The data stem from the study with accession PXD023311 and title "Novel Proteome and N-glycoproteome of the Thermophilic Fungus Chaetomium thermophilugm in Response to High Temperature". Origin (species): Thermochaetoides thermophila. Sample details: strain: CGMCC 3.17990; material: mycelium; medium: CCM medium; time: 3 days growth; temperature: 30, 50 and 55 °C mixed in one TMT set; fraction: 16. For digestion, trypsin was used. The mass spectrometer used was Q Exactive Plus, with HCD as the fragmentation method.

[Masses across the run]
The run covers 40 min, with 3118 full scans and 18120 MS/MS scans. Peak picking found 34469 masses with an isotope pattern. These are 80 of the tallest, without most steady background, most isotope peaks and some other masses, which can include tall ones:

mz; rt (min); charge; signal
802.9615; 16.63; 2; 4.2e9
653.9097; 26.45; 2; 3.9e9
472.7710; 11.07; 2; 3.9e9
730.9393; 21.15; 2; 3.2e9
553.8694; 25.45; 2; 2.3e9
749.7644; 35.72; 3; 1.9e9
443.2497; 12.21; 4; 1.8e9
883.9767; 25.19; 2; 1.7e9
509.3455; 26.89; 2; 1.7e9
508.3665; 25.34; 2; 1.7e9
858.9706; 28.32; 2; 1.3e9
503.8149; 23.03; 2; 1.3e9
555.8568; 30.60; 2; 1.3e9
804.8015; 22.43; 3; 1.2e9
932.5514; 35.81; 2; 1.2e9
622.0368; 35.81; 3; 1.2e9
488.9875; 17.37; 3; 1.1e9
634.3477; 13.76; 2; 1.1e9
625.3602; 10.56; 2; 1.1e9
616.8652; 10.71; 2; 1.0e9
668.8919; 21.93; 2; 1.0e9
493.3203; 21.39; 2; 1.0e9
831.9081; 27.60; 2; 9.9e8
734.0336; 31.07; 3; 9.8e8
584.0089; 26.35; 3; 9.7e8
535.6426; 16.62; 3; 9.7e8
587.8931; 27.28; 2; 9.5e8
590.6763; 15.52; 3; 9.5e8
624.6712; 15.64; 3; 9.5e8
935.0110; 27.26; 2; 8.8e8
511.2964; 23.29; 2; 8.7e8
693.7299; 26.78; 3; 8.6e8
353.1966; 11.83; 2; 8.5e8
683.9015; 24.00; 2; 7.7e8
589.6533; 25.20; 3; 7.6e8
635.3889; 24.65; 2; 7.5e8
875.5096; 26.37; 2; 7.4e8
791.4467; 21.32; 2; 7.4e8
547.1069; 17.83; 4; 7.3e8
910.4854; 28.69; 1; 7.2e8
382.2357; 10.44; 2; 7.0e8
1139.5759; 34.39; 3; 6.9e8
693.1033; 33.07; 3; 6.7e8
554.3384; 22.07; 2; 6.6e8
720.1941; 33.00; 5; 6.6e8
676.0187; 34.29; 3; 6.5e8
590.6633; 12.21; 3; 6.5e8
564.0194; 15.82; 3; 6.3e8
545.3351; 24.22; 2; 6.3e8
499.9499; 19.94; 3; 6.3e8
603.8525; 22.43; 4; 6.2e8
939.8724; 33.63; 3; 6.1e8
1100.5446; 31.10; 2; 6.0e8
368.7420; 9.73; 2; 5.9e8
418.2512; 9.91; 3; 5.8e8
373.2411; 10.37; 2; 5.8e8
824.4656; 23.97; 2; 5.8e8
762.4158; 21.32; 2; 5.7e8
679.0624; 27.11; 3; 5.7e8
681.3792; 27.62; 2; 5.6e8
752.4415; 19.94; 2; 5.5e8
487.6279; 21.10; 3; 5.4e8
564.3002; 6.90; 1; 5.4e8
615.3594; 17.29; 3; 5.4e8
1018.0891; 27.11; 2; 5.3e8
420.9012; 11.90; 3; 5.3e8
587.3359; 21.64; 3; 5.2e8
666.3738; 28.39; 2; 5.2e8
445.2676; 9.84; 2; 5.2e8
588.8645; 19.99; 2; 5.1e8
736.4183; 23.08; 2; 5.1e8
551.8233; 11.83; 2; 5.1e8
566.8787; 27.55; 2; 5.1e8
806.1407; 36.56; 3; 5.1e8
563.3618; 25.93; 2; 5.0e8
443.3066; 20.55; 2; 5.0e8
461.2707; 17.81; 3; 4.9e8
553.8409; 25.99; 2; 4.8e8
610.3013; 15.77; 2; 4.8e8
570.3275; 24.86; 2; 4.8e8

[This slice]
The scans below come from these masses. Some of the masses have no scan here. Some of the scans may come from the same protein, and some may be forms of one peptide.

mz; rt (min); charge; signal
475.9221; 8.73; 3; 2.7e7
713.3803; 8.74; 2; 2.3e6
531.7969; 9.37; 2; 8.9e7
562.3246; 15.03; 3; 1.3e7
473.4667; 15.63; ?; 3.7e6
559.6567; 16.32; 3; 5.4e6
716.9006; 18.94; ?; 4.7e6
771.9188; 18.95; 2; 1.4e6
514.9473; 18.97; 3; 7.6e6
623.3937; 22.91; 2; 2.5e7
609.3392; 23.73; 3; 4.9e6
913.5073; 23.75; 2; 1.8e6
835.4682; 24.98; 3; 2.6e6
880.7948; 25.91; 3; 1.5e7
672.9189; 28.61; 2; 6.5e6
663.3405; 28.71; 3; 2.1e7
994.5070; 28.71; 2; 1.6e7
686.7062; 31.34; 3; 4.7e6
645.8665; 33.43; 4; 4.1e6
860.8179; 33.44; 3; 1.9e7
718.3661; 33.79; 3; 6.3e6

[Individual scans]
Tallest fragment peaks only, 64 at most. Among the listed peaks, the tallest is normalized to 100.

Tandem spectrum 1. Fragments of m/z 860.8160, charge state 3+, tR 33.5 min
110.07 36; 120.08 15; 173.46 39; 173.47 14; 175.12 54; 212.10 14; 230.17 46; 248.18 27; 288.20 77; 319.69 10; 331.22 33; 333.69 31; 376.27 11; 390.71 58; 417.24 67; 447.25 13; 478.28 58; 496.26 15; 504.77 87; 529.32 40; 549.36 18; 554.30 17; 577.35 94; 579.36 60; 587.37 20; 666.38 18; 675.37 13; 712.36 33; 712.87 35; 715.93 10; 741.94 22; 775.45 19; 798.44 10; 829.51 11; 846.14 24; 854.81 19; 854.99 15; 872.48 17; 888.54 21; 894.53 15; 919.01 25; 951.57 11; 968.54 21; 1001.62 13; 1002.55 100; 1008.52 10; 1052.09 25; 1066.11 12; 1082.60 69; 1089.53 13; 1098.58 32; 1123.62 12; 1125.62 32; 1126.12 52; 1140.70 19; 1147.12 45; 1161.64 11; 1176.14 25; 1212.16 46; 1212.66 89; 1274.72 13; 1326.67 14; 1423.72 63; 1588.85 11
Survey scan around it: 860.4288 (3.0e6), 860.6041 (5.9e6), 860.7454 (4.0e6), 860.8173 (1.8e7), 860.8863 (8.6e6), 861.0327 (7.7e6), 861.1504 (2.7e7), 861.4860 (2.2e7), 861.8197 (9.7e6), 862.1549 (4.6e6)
First choice: (tmt)-TFVPTLLRPPMPEQVIDELR (prob. 99%)
Peak labels:
- immonium F, 120.08
- y1, 175.12
- whole tag, 230.17
- y2, 288.20
- b1, 331.22
- y3, 417.24
- b2, 478.28
- a3, 549.36
- b3, 577.35
- b8++, 579.36
- y12++, 712.36
- y12++ 13C, 712.87
- b11++, 741.94
- b5, 775.45
- precursor-H2O+++, 854.81
- b13++, 854.99
- y7, 872.48
- b6, 888.54
- b14++, 919.01
- b15++, 968.54
- b7, 1001.62
- y17++, 1002.55
- y18++, 1052.09
- b17++, 1082.60
- y9, 1098.58
- y19++, 1125.62
- y19++ 13C, 1126.12
- b8-NH3, 1140.70
- b18++, 1147.12
- y11, 1326.67
- y12, 1423.72

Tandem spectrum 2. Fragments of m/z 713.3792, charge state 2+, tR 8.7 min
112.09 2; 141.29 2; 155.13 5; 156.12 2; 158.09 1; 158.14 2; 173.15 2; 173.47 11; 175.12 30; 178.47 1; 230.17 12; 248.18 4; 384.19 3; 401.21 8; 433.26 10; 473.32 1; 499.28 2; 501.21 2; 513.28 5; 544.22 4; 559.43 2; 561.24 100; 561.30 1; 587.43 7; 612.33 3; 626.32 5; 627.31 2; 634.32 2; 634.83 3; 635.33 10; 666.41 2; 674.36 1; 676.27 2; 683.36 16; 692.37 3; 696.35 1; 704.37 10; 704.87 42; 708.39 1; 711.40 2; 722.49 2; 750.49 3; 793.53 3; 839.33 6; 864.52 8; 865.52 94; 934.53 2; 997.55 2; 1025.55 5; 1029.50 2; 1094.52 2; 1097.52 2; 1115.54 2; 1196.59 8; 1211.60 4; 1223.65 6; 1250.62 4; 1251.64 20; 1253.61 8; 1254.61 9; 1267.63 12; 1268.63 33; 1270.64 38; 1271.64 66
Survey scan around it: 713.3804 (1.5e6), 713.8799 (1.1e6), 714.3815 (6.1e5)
First choice: (tmt)-K(tmt)YDC(cam)PER (prob. 98%)
Peak labels:
- immonium R-NH3, 112.09
- y1-NH3, 158.09
- y1, 175.12
- whole tag, 230.17
- y3-NH3, 384.19
- y3, 401.21
- b4++, 513.28
- y4-NH3, 544.22
- a1, 559.43
- y4, 561.24
- b1, 587.43
- b6++, 626.32
- y5, 676.27
- precursor-H2O++, 704.37
- precursor-NH3++, 704.87
- a2, 722.49
- b2, 750.49
- y6, 839.33
- b3, 865.52
- a4, 997.55
- b4, 1025.55
- a6, 1223.65
- b6, 1251.64

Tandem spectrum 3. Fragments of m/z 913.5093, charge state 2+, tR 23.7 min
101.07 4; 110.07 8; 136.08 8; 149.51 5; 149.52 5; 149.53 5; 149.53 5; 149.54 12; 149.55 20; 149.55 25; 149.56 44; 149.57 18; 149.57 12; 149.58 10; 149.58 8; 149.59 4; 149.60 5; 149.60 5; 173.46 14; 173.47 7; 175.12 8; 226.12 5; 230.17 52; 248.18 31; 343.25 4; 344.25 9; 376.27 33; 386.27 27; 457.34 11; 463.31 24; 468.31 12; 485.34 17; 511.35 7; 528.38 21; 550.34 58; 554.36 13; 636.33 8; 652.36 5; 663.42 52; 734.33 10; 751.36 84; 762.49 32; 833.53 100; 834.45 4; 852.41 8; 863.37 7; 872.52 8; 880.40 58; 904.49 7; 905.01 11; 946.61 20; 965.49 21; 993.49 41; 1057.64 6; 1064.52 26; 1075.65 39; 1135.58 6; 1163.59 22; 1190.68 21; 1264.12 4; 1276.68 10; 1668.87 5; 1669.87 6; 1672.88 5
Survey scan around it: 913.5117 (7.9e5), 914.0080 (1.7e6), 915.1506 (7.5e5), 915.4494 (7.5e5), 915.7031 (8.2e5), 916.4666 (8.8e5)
First choice: (tmt)-RVC(triox)DEIAVISSK(tmt) (prob. 90%)
Peak labels:
- whole tag, 230.17
- y1, 376.27
- b1, 386.27
- a2, 457.34
- y2, 463.31
- b2-NH3, 468.31
- b2, 485.34
- y3, 550.34
- b3, 636.33
- y4, 663.42
- b4-NH3, 734.33
- b4, 751.36
- y5, 762.49
- y6, 833.53
- a5, 852.41
- b5-NH3, 863.37
- b5, 880.40
- precursor-H2O++, 904.49
- y7, 946.61
- a6, 965.49
- b6, 993.49
- y8-H2O, 1057.64
- b7, 1064.52
- y8, 1075.65
- b8, 1163.59
- y9, 1190.68
- b9, 1276.68

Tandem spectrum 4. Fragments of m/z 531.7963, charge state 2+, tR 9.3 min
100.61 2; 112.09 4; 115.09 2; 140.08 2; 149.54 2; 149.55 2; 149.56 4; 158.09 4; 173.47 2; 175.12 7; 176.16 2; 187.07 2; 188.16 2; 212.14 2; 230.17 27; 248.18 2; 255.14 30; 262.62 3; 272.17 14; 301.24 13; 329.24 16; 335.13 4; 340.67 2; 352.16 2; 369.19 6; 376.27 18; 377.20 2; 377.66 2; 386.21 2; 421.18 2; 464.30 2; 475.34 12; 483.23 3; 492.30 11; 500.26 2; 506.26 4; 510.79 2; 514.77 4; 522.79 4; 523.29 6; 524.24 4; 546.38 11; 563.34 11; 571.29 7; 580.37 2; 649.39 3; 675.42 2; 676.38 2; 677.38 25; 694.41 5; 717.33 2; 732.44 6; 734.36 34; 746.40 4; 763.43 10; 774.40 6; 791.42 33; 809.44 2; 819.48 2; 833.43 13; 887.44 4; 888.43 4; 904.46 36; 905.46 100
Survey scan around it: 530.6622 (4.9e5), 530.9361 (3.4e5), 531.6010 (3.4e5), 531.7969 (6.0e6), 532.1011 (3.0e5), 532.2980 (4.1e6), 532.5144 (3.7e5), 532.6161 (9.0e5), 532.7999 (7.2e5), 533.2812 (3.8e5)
First choice: (tmt)-VYANNPR (prob. 99%)
Peak labels:
- immonium R-NH3, 112.09
- y1-NH3, 158.09
- y1, 175.12
- whole tag, 230.17
- y2-NH3, 255.14
- y2, 272.17
- a1, 301.24
- b1, 329.24
- y3-NH3, 369.19
- y3, 386.21
- a2, 464.30
- y4-NH3, 483.23
- b2, 492.30
- y4, 500.26
- precursor-H2O++, 522.79
- precursor-NH3++, 523.29
- b3, 563.34
- y5, 571.29
- a4, 649.39
- b4, 677.38
- y6-NH3, 717.33
- y6, 734.36
- a5, 763.43
- b5-NH3, 774.40
- b5, 791.42

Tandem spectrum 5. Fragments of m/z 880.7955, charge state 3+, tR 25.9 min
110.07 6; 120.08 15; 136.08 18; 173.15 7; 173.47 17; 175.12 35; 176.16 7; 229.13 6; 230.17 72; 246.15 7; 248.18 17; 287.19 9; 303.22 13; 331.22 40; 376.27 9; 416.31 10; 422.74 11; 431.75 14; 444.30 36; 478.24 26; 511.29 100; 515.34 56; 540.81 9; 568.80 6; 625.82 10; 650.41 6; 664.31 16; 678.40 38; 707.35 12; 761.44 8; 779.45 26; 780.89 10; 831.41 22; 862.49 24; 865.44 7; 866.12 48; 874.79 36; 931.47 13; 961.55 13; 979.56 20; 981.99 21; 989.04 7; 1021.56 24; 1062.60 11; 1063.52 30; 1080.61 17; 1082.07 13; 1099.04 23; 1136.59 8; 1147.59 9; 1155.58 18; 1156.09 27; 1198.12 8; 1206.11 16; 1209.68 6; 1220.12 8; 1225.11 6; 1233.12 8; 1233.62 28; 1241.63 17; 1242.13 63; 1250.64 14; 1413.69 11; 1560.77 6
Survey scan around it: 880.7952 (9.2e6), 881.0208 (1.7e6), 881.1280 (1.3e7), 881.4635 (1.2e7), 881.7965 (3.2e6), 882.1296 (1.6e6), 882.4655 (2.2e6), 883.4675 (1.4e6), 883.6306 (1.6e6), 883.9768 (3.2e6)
First choice: (tmt)-TLAYTTVTFYNDK(tmt)GEMTAR (prob. 99%)
Peak labels:
- immonium F, 120.08
- immonium Y, 136.08
- y1, 175.12
- y2-NH3, 229.13
- whole tag, 230.17
- y2, 246.15
- a1, 303.22
- b1, 331.22
- a2, 416.31
- b2, 444.30
- y4, 478.24
- y7++, 511.29
- b3, 515.34
- y8++, 568.80
- y9++, 625.82
- a4, 650.41
- y6, 664.31
- b4, 678.40
- y10++, 707.35
- b5-H2O, 761.44
- b5, 779.45
- y11++, 780.89
- y12++, 831.41
- b6-H2O, 862.49
- precursor-H2O+++, 874.79
- y14++, 931.47
- b7-H2O, 961.55
- b7, 979.56
- y15++, 981.99
- b13++, 989.04
- y7, 1021.56
- b8-H2O, 1062.60
- y16++, 1063.52
- b8, 1080.61
- b15++, 1082.07
- y17++, 1099.04
- y8, 1136.59
- b16++, 1147.59
- y18++, 1155.58
- y18++ 13C, 1156.09
- b17++, 1198.12
- b9-H2O, 1209.68
- b18-NH3++, 1225.11
- y9, 1250.64
- y10, 1413.69
- y11, 1560.77

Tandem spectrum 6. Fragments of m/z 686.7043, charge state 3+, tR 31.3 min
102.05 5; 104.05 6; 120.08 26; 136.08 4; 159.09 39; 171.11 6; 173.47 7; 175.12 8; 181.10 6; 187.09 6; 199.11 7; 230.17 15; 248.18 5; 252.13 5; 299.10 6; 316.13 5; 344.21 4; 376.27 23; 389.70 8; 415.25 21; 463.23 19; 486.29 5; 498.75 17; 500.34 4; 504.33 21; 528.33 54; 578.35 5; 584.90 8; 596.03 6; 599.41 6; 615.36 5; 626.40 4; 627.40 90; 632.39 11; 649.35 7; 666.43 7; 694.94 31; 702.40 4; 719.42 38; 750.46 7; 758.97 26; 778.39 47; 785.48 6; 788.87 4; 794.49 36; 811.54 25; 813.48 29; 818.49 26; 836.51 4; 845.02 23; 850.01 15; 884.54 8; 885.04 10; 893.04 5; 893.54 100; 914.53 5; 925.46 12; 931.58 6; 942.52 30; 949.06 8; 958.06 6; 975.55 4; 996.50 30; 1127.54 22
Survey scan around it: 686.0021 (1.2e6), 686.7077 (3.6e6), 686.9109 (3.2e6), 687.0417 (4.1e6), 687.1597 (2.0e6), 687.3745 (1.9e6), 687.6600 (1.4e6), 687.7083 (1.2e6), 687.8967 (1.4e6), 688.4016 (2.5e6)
First choice: (tmt)-AGGAYEFAMIVSQQK(tmt) (prob. 99%)
Peak labels:
- immonium E, 102.05
- immonium M, 104.05
- immonium F, 120.08
- immonium Y, 136.08
- whole tag, 230.17
- y1, 376.27
- b3, 415.25
- internal FAMI, 463.23
- b4, 486.29
- y2, 504.33
- y3-NH3, 615.36
- y3, 632.39
- b5, 649.35
- y4-NH3, 702.40
- y4, 719.42
- b6, 778.39
- y5, 818.49
- b7, 925.46
- y6, 931.58
- b8, 996.50
- b9, 1127.54

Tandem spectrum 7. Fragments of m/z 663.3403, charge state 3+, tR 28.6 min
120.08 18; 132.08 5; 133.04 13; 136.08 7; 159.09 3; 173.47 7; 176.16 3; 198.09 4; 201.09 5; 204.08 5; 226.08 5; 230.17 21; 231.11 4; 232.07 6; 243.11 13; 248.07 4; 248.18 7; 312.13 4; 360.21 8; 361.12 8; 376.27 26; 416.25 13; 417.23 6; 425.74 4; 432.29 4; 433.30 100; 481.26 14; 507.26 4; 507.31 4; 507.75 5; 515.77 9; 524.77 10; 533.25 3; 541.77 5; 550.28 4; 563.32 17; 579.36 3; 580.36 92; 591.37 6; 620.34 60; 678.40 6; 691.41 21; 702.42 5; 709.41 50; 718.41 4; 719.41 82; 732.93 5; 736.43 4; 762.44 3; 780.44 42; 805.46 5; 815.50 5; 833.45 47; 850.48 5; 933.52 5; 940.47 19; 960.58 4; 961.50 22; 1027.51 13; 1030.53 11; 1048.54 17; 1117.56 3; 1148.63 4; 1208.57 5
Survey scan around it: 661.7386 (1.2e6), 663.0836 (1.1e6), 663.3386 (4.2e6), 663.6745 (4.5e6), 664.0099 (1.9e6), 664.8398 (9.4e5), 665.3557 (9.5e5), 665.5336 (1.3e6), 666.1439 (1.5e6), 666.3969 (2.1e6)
First choice: (tmt)-WFGVNQSC(cam)AEFGK(tmt) (prob. 99%)
Peak labels:
- immonium F, 120.08
- immonium C(cam), 133.04
- immonium W, 159.09
- internal AE, 201.09
- internal C(cam)A-CO, 204.08
- whole tag, 230.17
- internal C(cam)A, 232.07
- internal NQ, 243.11
- internal SC(cam), 248.07
- internal C(cam)AE, 361.12
- y1, 376.27
- b1, 416.25
- y2, 433.30
- b2, 563.32
- y3, 580.36
- b3, 620.34
- a4, 691.41
- y4, 709.41
- b4, 719.41
- y5-H2O, 762.44
- y5, 780.44
- a5, 805.46
- b5, 833.45
- a6, 933.52
- y6, 940.47
- b6, 961.50
- y7, 1027.51
- b7-H2O, 1030.53
- b7, 1048.54
- b8, 1208.57

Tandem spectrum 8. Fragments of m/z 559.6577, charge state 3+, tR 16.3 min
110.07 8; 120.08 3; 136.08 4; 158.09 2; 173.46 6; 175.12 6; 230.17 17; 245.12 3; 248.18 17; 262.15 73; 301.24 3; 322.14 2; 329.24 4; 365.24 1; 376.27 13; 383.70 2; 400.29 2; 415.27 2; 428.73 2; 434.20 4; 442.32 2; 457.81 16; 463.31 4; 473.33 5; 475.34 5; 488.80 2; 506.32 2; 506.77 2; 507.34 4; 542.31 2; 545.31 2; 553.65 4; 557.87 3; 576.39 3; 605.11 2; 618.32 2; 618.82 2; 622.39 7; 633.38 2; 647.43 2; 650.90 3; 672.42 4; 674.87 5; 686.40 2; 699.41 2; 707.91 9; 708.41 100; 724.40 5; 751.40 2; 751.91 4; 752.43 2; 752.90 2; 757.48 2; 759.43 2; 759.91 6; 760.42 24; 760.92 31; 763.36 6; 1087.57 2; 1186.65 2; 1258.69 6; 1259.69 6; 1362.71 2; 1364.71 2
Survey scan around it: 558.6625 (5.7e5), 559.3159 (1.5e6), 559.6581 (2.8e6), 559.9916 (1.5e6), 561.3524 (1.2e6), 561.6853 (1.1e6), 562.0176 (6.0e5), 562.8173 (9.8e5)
First choice: (tmt)-VLK(tmt)DVTEGDSR (prob. 99%)
Peak labels:
- y1-NH3, 158.09
- y1, 175.12
- whole tag, 230.17
- y2-NH3, 245.12
- y2, 262.15
- a1, 301.24
- b1, 329.24
- b3++, 400.29
- y4, 434.20
- b2, 442.32
- b4++, 457.81
- b5++, 507.34
- precursor-H2O+++, 553.65
- b6++, 557.87
- y9++, 618.32
- y9++ 13C, 618.82
- b7++, 622.39
- b8++, 650.90
- y10++, 674.87
- b9-H2O++, 699.41
- b9++, 708.41
- y7, 763.36

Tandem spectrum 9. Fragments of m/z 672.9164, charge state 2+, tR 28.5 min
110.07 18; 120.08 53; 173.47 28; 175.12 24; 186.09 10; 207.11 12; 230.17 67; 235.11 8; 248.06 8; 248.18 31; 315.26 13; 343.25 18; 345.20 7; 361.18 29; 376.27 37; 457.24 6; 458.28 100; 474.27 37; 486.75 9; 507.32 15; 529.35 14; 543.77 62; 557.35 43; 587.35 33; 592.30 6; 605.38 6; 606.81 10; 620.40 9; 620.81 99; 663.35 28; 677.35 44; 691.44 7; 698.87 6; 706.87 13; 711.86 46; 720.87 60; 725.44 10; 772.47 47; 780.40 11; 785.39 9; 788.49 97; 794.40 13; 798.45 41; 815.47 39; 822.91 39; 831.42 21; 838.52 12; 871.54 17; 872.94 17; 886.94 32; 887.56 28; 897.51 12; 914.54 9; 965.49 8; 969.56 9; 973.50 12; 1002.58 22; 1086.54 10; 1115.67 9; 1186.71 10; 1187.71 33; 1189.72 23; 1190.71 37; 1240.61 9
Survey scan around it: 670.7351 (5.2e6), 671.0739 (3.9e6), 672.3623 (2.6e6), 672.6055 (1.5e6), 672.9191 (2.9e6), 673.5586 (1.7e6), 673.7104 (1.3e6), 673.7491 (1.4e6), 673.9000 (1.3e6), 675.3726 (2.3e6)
First choice: (tmt)-IDVPALMK(tmt) (prob. 99%)
Peak labels:
- whole tag, 230.17
- a1, 315.26
- b1, 343.25
- y1, 376.27
- b2, 458.28
- y2, 507.32
- a3, 529.35
- b3, 557.35
- y3, 620.40
- y4, 691.44
- b5, 725.44
- y5, 788.49
- b6, 838.52
- y6, 887.56
- b7, 969.56
- y7, 1002.58

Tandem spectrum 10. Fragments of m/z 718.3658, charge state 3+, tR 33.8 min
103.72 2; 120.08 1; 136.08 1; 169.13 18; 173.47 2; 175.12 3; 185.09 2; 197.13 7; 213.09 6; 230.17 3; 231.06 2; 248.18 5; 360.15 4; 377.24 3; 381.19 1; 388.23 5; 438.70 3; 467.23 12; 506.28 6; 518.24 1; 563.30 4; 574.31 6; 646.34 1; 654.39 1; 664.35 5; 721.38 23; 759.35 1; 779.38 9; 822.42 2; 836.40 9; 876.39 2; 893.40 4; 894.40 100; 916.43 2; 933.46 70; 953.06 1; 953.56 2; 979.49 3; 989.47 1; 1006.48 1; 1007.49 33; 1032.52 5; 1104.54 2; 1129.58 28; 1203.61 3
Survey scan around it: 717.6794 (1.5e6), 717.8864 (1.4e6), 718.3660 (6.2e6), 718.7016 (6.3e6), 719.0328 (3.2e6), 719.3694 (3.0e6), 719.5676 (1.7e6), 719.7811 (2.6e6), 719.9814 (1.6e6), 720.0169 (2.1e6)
First choice: none found

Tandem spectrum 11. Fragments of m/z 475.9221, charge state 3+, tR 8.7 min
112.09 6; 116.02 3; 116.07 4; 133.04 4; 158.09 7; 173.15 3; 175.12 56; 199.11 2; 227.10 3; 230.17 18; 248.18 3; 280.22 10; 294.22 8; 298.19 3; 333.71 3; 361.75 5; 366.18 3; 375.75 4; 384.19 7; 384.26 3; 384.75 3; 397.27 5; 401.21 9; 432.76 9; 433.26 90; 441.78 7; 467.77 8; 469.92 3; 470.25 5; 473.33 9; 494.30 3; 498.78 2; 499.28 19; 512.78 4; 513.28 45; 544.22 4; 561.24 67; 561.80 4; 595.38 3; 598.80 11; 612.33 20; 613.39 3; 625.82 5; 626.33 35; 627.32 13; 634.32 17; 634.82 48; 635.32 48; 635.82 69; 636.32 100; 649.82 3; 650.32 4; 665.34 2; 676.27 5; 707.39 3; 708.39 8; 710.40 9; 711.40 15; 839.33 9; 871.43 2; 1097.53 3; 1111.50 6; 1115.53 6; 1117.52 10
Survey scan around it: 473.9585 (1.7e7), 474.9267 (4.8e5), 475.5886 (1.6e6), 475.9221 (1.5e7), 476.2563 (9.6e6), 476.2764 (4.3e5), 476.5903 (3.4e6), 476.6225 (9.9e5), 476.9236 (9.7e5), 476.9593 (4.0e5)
Same neutral mass as scan 2, at another charge and at about the same time. Shared peaks include scan 2's b4++, b6++, y1, y3, y4, y5 and y6.
First choice: (tmt)-K(tmt)YDC(cam)PER (prob. 99%)
Peak labels:
- immonium R-NH3, 112.09
- immonium C(cam), 133.04
- y1-NH3, 158.09
- y1, 175.12
- whole tag, 230.17
- b1++, 294.22
- b2++, 375.75
- y3-NH3, 384.19
- y3, 401.21
- b3++, 433.26
- precursor-H2O+++, 469.92
- precursor-NH3+++, 470.25
- b4++, 513.28
- y4-NH3, 544.22
- y4, 561.24
- b5++, 561.80
- b6++, 626.33
- y5, 676.27
- y6, 839.33

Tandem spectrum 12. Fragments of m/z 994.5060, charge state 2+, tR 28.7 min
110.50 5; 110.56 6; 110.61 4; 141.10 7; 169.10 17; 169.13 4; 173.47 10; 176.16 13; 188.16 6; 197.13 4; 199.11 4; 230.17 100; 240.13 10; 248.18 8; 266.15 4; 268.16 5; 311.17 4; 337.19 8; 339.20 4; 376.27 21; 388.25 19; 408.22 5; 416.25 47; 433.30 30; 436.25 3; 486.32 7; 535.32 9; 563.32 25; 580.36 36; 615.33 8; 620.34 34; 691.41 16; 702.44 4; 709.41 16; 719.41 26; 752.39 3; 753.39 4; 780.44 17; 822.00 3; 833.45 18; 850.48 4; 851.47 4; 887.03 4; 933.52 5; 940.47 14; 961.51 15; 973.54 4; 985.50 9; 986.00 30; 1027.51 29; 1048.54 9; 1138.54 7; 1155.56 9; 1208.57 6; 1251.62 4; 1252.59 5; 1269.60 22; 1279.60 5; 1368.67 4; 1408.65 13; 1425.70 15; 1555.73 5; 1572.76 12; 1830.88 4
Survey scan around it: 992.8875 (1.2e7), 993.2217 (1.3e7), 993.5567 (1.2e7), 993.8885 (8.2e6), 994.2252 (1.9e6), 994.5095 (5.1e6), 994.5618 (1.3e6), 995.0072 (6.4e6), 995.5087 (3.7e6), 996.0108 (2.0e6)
The same neutral mass as scan 7, in a different charge state and at about the same time. The peaks in common include that scan's b8, y1, y2, y3, y4, y5, y6 and y7.
First choice: (tmt)-WFGVNQSC(cam)AEFGK(tmt) (prob. 99%)
Peak labels:
- whole tag, 230.17
- y1, 376.27
- a1, 388.25
- b1, 416.25
- y2, 433.30
- a2, 535.32
- b2, 563.32
- y3, 580.36
- b3, 620.34
- a4, 691.41
- y4, 709.41
- b4, 719.41
- y5, 780.44
- b5, 833.45
- a6, 933.52
- y6, 940.47
- b6, 961.51
- precursor-H2O++, 985.50
- precursor-NH3++, 986.00
- y7, 1027.51
- b7, 1048.54
- y8-NH3, 1138.54
- y8, 1155.56
- b8, 1208.57
- y9, 1269.60
- b9, 1279.60
- y10, 1368.67
- b10, 1408.65
- y11, 1425.70
- y12, 1572.76

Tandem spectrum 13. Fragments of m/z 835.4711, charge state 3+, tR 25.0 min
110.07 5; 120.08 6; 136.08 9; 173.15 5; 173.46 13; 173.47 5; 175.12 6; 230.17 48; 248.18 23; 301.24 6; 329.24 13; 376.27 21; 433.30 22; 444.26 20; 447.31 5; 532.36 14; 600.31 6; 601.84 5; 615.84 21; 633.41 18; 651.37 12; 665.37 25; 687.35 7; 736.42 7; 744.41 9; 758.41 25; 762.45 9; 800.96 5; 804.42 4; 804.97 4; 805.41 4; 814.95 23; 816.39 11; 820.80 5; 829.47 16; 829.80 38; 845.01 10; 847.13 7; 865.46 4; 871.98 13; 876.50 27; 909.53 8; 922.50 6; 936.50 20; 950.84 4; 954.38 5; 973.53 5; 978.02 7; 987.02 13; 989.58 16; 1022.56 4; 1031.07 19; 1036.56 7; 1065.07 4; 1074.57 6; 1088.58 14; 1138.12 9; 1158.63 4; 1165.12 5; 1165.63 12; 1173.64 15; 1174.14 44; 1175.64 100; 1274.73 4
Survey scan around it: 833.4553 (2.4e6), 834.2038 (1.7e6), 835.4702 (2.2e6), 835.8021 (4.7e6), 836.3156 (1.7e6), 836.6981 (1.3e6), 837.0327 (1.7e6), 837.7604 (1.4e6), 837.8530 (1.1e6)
First choice: (tmt)-VDNEEGK(tmt)VWLNETVGK(tmt) (prob. 99%)
Peak labels:
- whole tag, 230.17
- a1, 301.24
- b1, 329.24
- y1, 376.27
- y2, 433.30
- b2, 444.26
- y3, 532.36
- b7++, 615.84
- y4, 633.41
- b8++, 665.37
- b4, 687.35
- b9++, 758.41
- y5, 762.45
- b10++, 814.95
- b5, 816.39
- precursor-H2O+++, 829.47
- precursor-NH3+++, 829.80
- y11++, 845.01
- b11++, 871.98
- y6, 876.50
- y12++, 909.53
- b12++, 936.50
- b13-H2O++, 978.02
- b13++, 987.02
- y7, 989.58
- y14-NH3++, 1022.56
- y14++, 1031.07
- b14++, 1036.56
- b15++, 1065.07
- y15++, 1088.58
- y8-NH3, 1158.63
- y9, 1274.73

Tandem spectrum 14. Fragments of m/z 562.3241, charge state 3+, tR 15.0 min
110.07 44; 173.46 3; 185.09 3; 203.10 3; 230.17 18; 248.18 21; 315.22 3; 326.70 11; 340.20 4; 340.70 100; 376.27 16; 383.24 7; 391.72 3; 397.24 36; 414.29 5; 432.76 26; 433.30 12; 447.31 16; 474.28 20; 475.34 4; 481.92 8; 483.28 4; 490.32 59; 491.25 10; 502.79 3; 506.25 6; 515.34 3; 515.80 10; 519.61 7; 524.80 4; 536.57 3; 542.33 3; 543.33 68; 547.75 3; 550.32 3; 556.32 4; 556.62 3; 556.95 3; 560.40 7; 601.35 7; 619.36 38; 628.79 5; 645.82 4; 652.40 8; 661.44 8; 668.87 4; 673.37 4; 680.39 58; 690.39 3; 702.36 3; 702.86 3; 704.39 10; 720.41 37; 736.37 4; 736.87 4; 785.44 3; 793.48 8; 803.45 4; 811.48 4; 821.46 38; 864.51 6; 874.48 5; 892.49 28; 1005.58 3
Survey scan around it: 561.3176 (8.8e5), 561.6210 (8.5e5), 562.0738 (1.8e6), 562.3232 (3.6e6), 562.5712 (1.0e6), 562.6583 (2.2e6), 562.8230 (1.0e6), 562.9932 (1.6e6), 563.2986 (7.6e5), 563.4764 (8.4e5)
First choice: (tmt)-LAEHLATTEGGK(tmt) (prob. 99%)
Peak labels:
- immonium H, 110.07
- internal TT-H2O, 185.09
- internal TT, 203.10
- whole tag, 230.17
- b4++, 340.70
- y1, 376.27
- b5++, 397.24
- b2, 414.29
- b6++, 432.76
- y2, 433.30
- b7-H2O++, 474.28
- b7++, 483.28
- y3, 490.32
- a3, 515.34
- b8-H2O++, 524.80
- b3, 543.33
- precursor-H2O+++, 556.32
- y4-H2O, 601.35
- y4, 619.36
- a4, 652.40
- b4, 680.39
- y5, 720.41
- b5, 793.48
- y6-H2O, 803.45
- y6, 821.46
- b6, 864.51
- y7-H2O, 874.48
- y7, 892.49
- y8, 1005.58

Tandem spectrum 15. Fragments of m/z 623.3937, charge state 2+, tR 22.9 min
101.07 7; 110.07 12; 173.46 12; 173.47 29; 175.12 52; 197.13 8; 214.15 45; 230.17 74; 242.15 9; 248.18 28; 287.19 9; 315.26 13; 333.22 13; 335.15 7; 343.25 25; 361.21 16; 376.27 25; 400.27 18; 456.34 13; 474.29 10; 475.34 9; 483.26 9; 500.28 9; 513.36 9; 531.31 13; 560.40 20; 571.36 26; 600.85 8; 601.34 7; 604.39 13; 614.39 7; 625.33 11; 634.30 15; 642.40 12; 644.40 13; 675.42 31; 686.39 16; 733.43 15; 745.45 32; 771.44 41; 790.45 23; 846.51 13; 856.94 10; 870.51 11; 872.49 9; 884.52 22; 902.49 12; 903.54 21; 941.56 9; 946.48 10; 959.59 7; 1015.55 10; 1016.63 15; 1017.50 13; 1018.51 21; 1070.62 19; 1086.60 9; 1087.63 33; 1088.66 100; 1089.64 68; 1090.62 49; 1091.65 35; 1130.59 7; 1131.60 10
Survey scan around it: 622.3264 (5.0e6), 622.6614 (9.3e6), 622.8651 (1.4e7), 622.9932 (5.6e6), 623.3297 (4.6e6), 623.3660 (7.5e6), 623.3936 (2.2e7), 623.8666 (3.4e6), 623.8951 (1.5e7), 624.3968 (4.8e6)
First choice: (tmt)-GLLEEVK(tmt) (prob. 90%)
Peak labels:
- whole tag, 230.17
- b1, 287.19
- y1, 376.27
- b2, 400.27
- y2, 475.34
- b3, 513.36
- y3, 604.39
- precursor-H2O++, 614.39
- b4, 642.40
- y4, 733.43
- b5, 771.44
- y5, 846.51
- b6, 870.51
- y6, 959.59
Probable co-eluting peptide: (tmt)-MLGLTPVER [z=2] - y1 175.12, b2 474.29, y4 500.28, b3 531.31, b4 644.40, b5 745.45, y8 884.52, b7 941.56

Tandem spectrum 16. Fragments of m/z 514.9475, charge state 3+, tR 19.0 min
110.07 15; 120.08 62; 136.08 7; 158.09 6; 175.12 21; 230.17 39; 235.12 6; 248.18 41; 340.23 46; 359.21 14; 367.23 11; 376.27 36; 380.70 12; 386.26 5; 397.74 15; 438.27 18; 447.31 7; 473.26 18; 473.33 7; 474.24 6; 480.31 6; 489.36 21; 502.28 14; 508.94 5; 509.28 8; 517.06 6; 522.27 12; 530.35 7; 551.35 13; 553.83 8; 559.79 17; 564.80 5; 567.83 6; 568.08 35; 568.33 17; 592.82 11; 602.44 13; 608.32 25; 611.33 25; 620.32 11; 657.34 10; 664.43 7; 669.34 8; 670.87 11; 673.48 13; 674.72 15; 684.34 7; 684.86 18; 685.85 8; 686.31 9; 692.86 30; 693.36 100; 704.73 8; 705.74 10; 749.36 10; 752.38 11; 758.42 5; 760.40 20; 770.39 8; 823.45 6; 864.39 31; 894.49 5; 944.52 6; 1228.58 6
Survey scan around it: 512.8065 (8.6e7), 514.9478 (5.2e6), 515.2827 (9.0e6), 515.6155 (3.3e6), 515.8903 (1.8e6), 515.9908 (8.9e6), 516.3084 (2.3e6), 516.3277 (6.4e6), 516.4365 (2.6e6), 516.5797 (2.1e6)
First choice: (tmt)-ENFEDK(tmt)FR (prob. 99%)
Peak labels:
- immonium F, 120.08
- y1-NH3, 158.09
- y1, 175.12
- whole tag, 230.17
- y3++, 340.23
- b1, 359.21
- y4++, 397.74
- b2, 473.26
- precursor-H2O+++, 508.94
- precursor-NH3+++, 509.28
- y7++, 592.82
- b6++, 611.33
- b3, 620.32
- b7++, 684.86
- b4, 749.36
- b5, 864.39

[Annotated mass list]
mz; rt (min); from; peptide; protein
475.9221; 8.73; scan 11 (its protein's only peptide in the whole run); (tmt)-K(tmt)YDC(cam)PER; Branchpoint-bridging protein (G0SH06) (rests on one peptide)
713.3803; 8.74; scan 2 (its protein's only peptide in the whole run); (tmt)-K(tmt)YDC(cam)PER; Branchpoint-bridging protein (G0SH06) (rests on one peptide)
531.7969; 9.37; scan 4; (tmt)-VYANNPR; cellulase (G0SC45)
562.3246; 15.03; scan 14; (tmt)-LAEHLATTEGGK(tmt); DUF1749-domain-containing protein (G0S5F0)
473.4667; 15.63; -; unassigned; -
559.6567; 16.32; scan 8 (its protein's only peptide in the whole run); (tmt)-VLK(tmt)DVTEGDSR; tripeptidyl-peptidase II (G0S4Y8) (rests on one peptide)
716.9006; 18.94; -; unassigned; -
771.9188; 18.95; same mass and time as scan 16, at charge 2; (tmt)-ENFEDK(tmt)FR; SEY1
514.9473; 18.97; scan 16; (tmt)-ENFEDK(tmt)FR; SEY1
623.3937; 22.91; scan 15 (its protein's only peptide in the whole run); (tmt)-GLLEEVK(tmt); Serine/threonine-protein phosphatase 2A activator (G0SAI0) (rests on one peptide)
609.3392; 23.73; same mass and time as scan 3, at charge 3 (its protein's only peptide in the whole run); (tmt)-RVC(triox)DEIAVISSK(tmt); 40S ribosomal protein S17-like protein (G0S871) (rests on one peptide)
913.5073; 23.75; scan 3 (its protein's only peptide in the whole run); (tmt)-RVC(triox)DEIAVISSK(tmt); 40S ribosomal protein S17-like protein (G0S871) (rests on one peptide)
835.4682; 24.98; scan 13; (tmt)-VDNEEGK(tmt)VWLNETVGK(tmt); DUF1749-domain-containing protein (G0S5F0)
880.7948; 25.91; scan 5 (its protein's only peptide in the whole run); (tmt)-TLAYTTVTFYNDK(tmt)GEMTAR; Thioesterase domain-containing protein (G0S966) (rests on one peptide)
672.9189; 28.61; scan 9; (tmt)-IDVPALMK(tmt); DUF1749-domain-containing protein (G0S5F0)
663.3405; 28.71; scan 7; (tmt)-WFGVNQSC(cam)AEFGK(tmt); cellulase (G0SC45)
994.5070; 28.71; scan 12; (tmt)-WFGVNQSC(cam)AEFGK(tmt); cellulase (G0SC45)
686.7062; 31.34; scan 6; (tmt)-AGGAYEFAMIVSQQK(tmt); SEY1
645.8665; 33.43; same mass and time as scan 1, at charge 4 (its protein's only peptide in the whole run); (tmt)-TFVPTLLRPPMPEQVIDELR; KOW domain-containing protein (G0S1H9) (rests on one peptide)
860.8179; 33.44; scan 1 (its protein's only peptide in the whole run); (tmt)-TFVPTLLRPPMPEQVIDELR; KOW domain-containing protein (G0S1H9) (rests on one peptide)
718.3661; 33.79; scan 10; unassigned; -

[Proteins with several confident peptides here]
- Scans 4, 7 and 12: 2 peptides of cellulase (CTHT_0055880, G0SC45, Chaetomium thermophilum). These scans cover residues 94-106 and 207-213 of its 385 residues.
- Scans 6 and 16: 2 peptides of GB1/RHD3-type G domain-containing protein (SEY1, G0RYQ1, Chaetomium thermophilum). These scans cover residues 435-449 and 611-618 of its 859 residues.
- Scans 9, 13 and 14: 3 peptides of DUF1749-domain-containing protein (CTHT_0024570, G0S5F0, Chaetomium thermophilum). These scans cover residues 76-87, 273-280 and 305-320 of its 329 residues.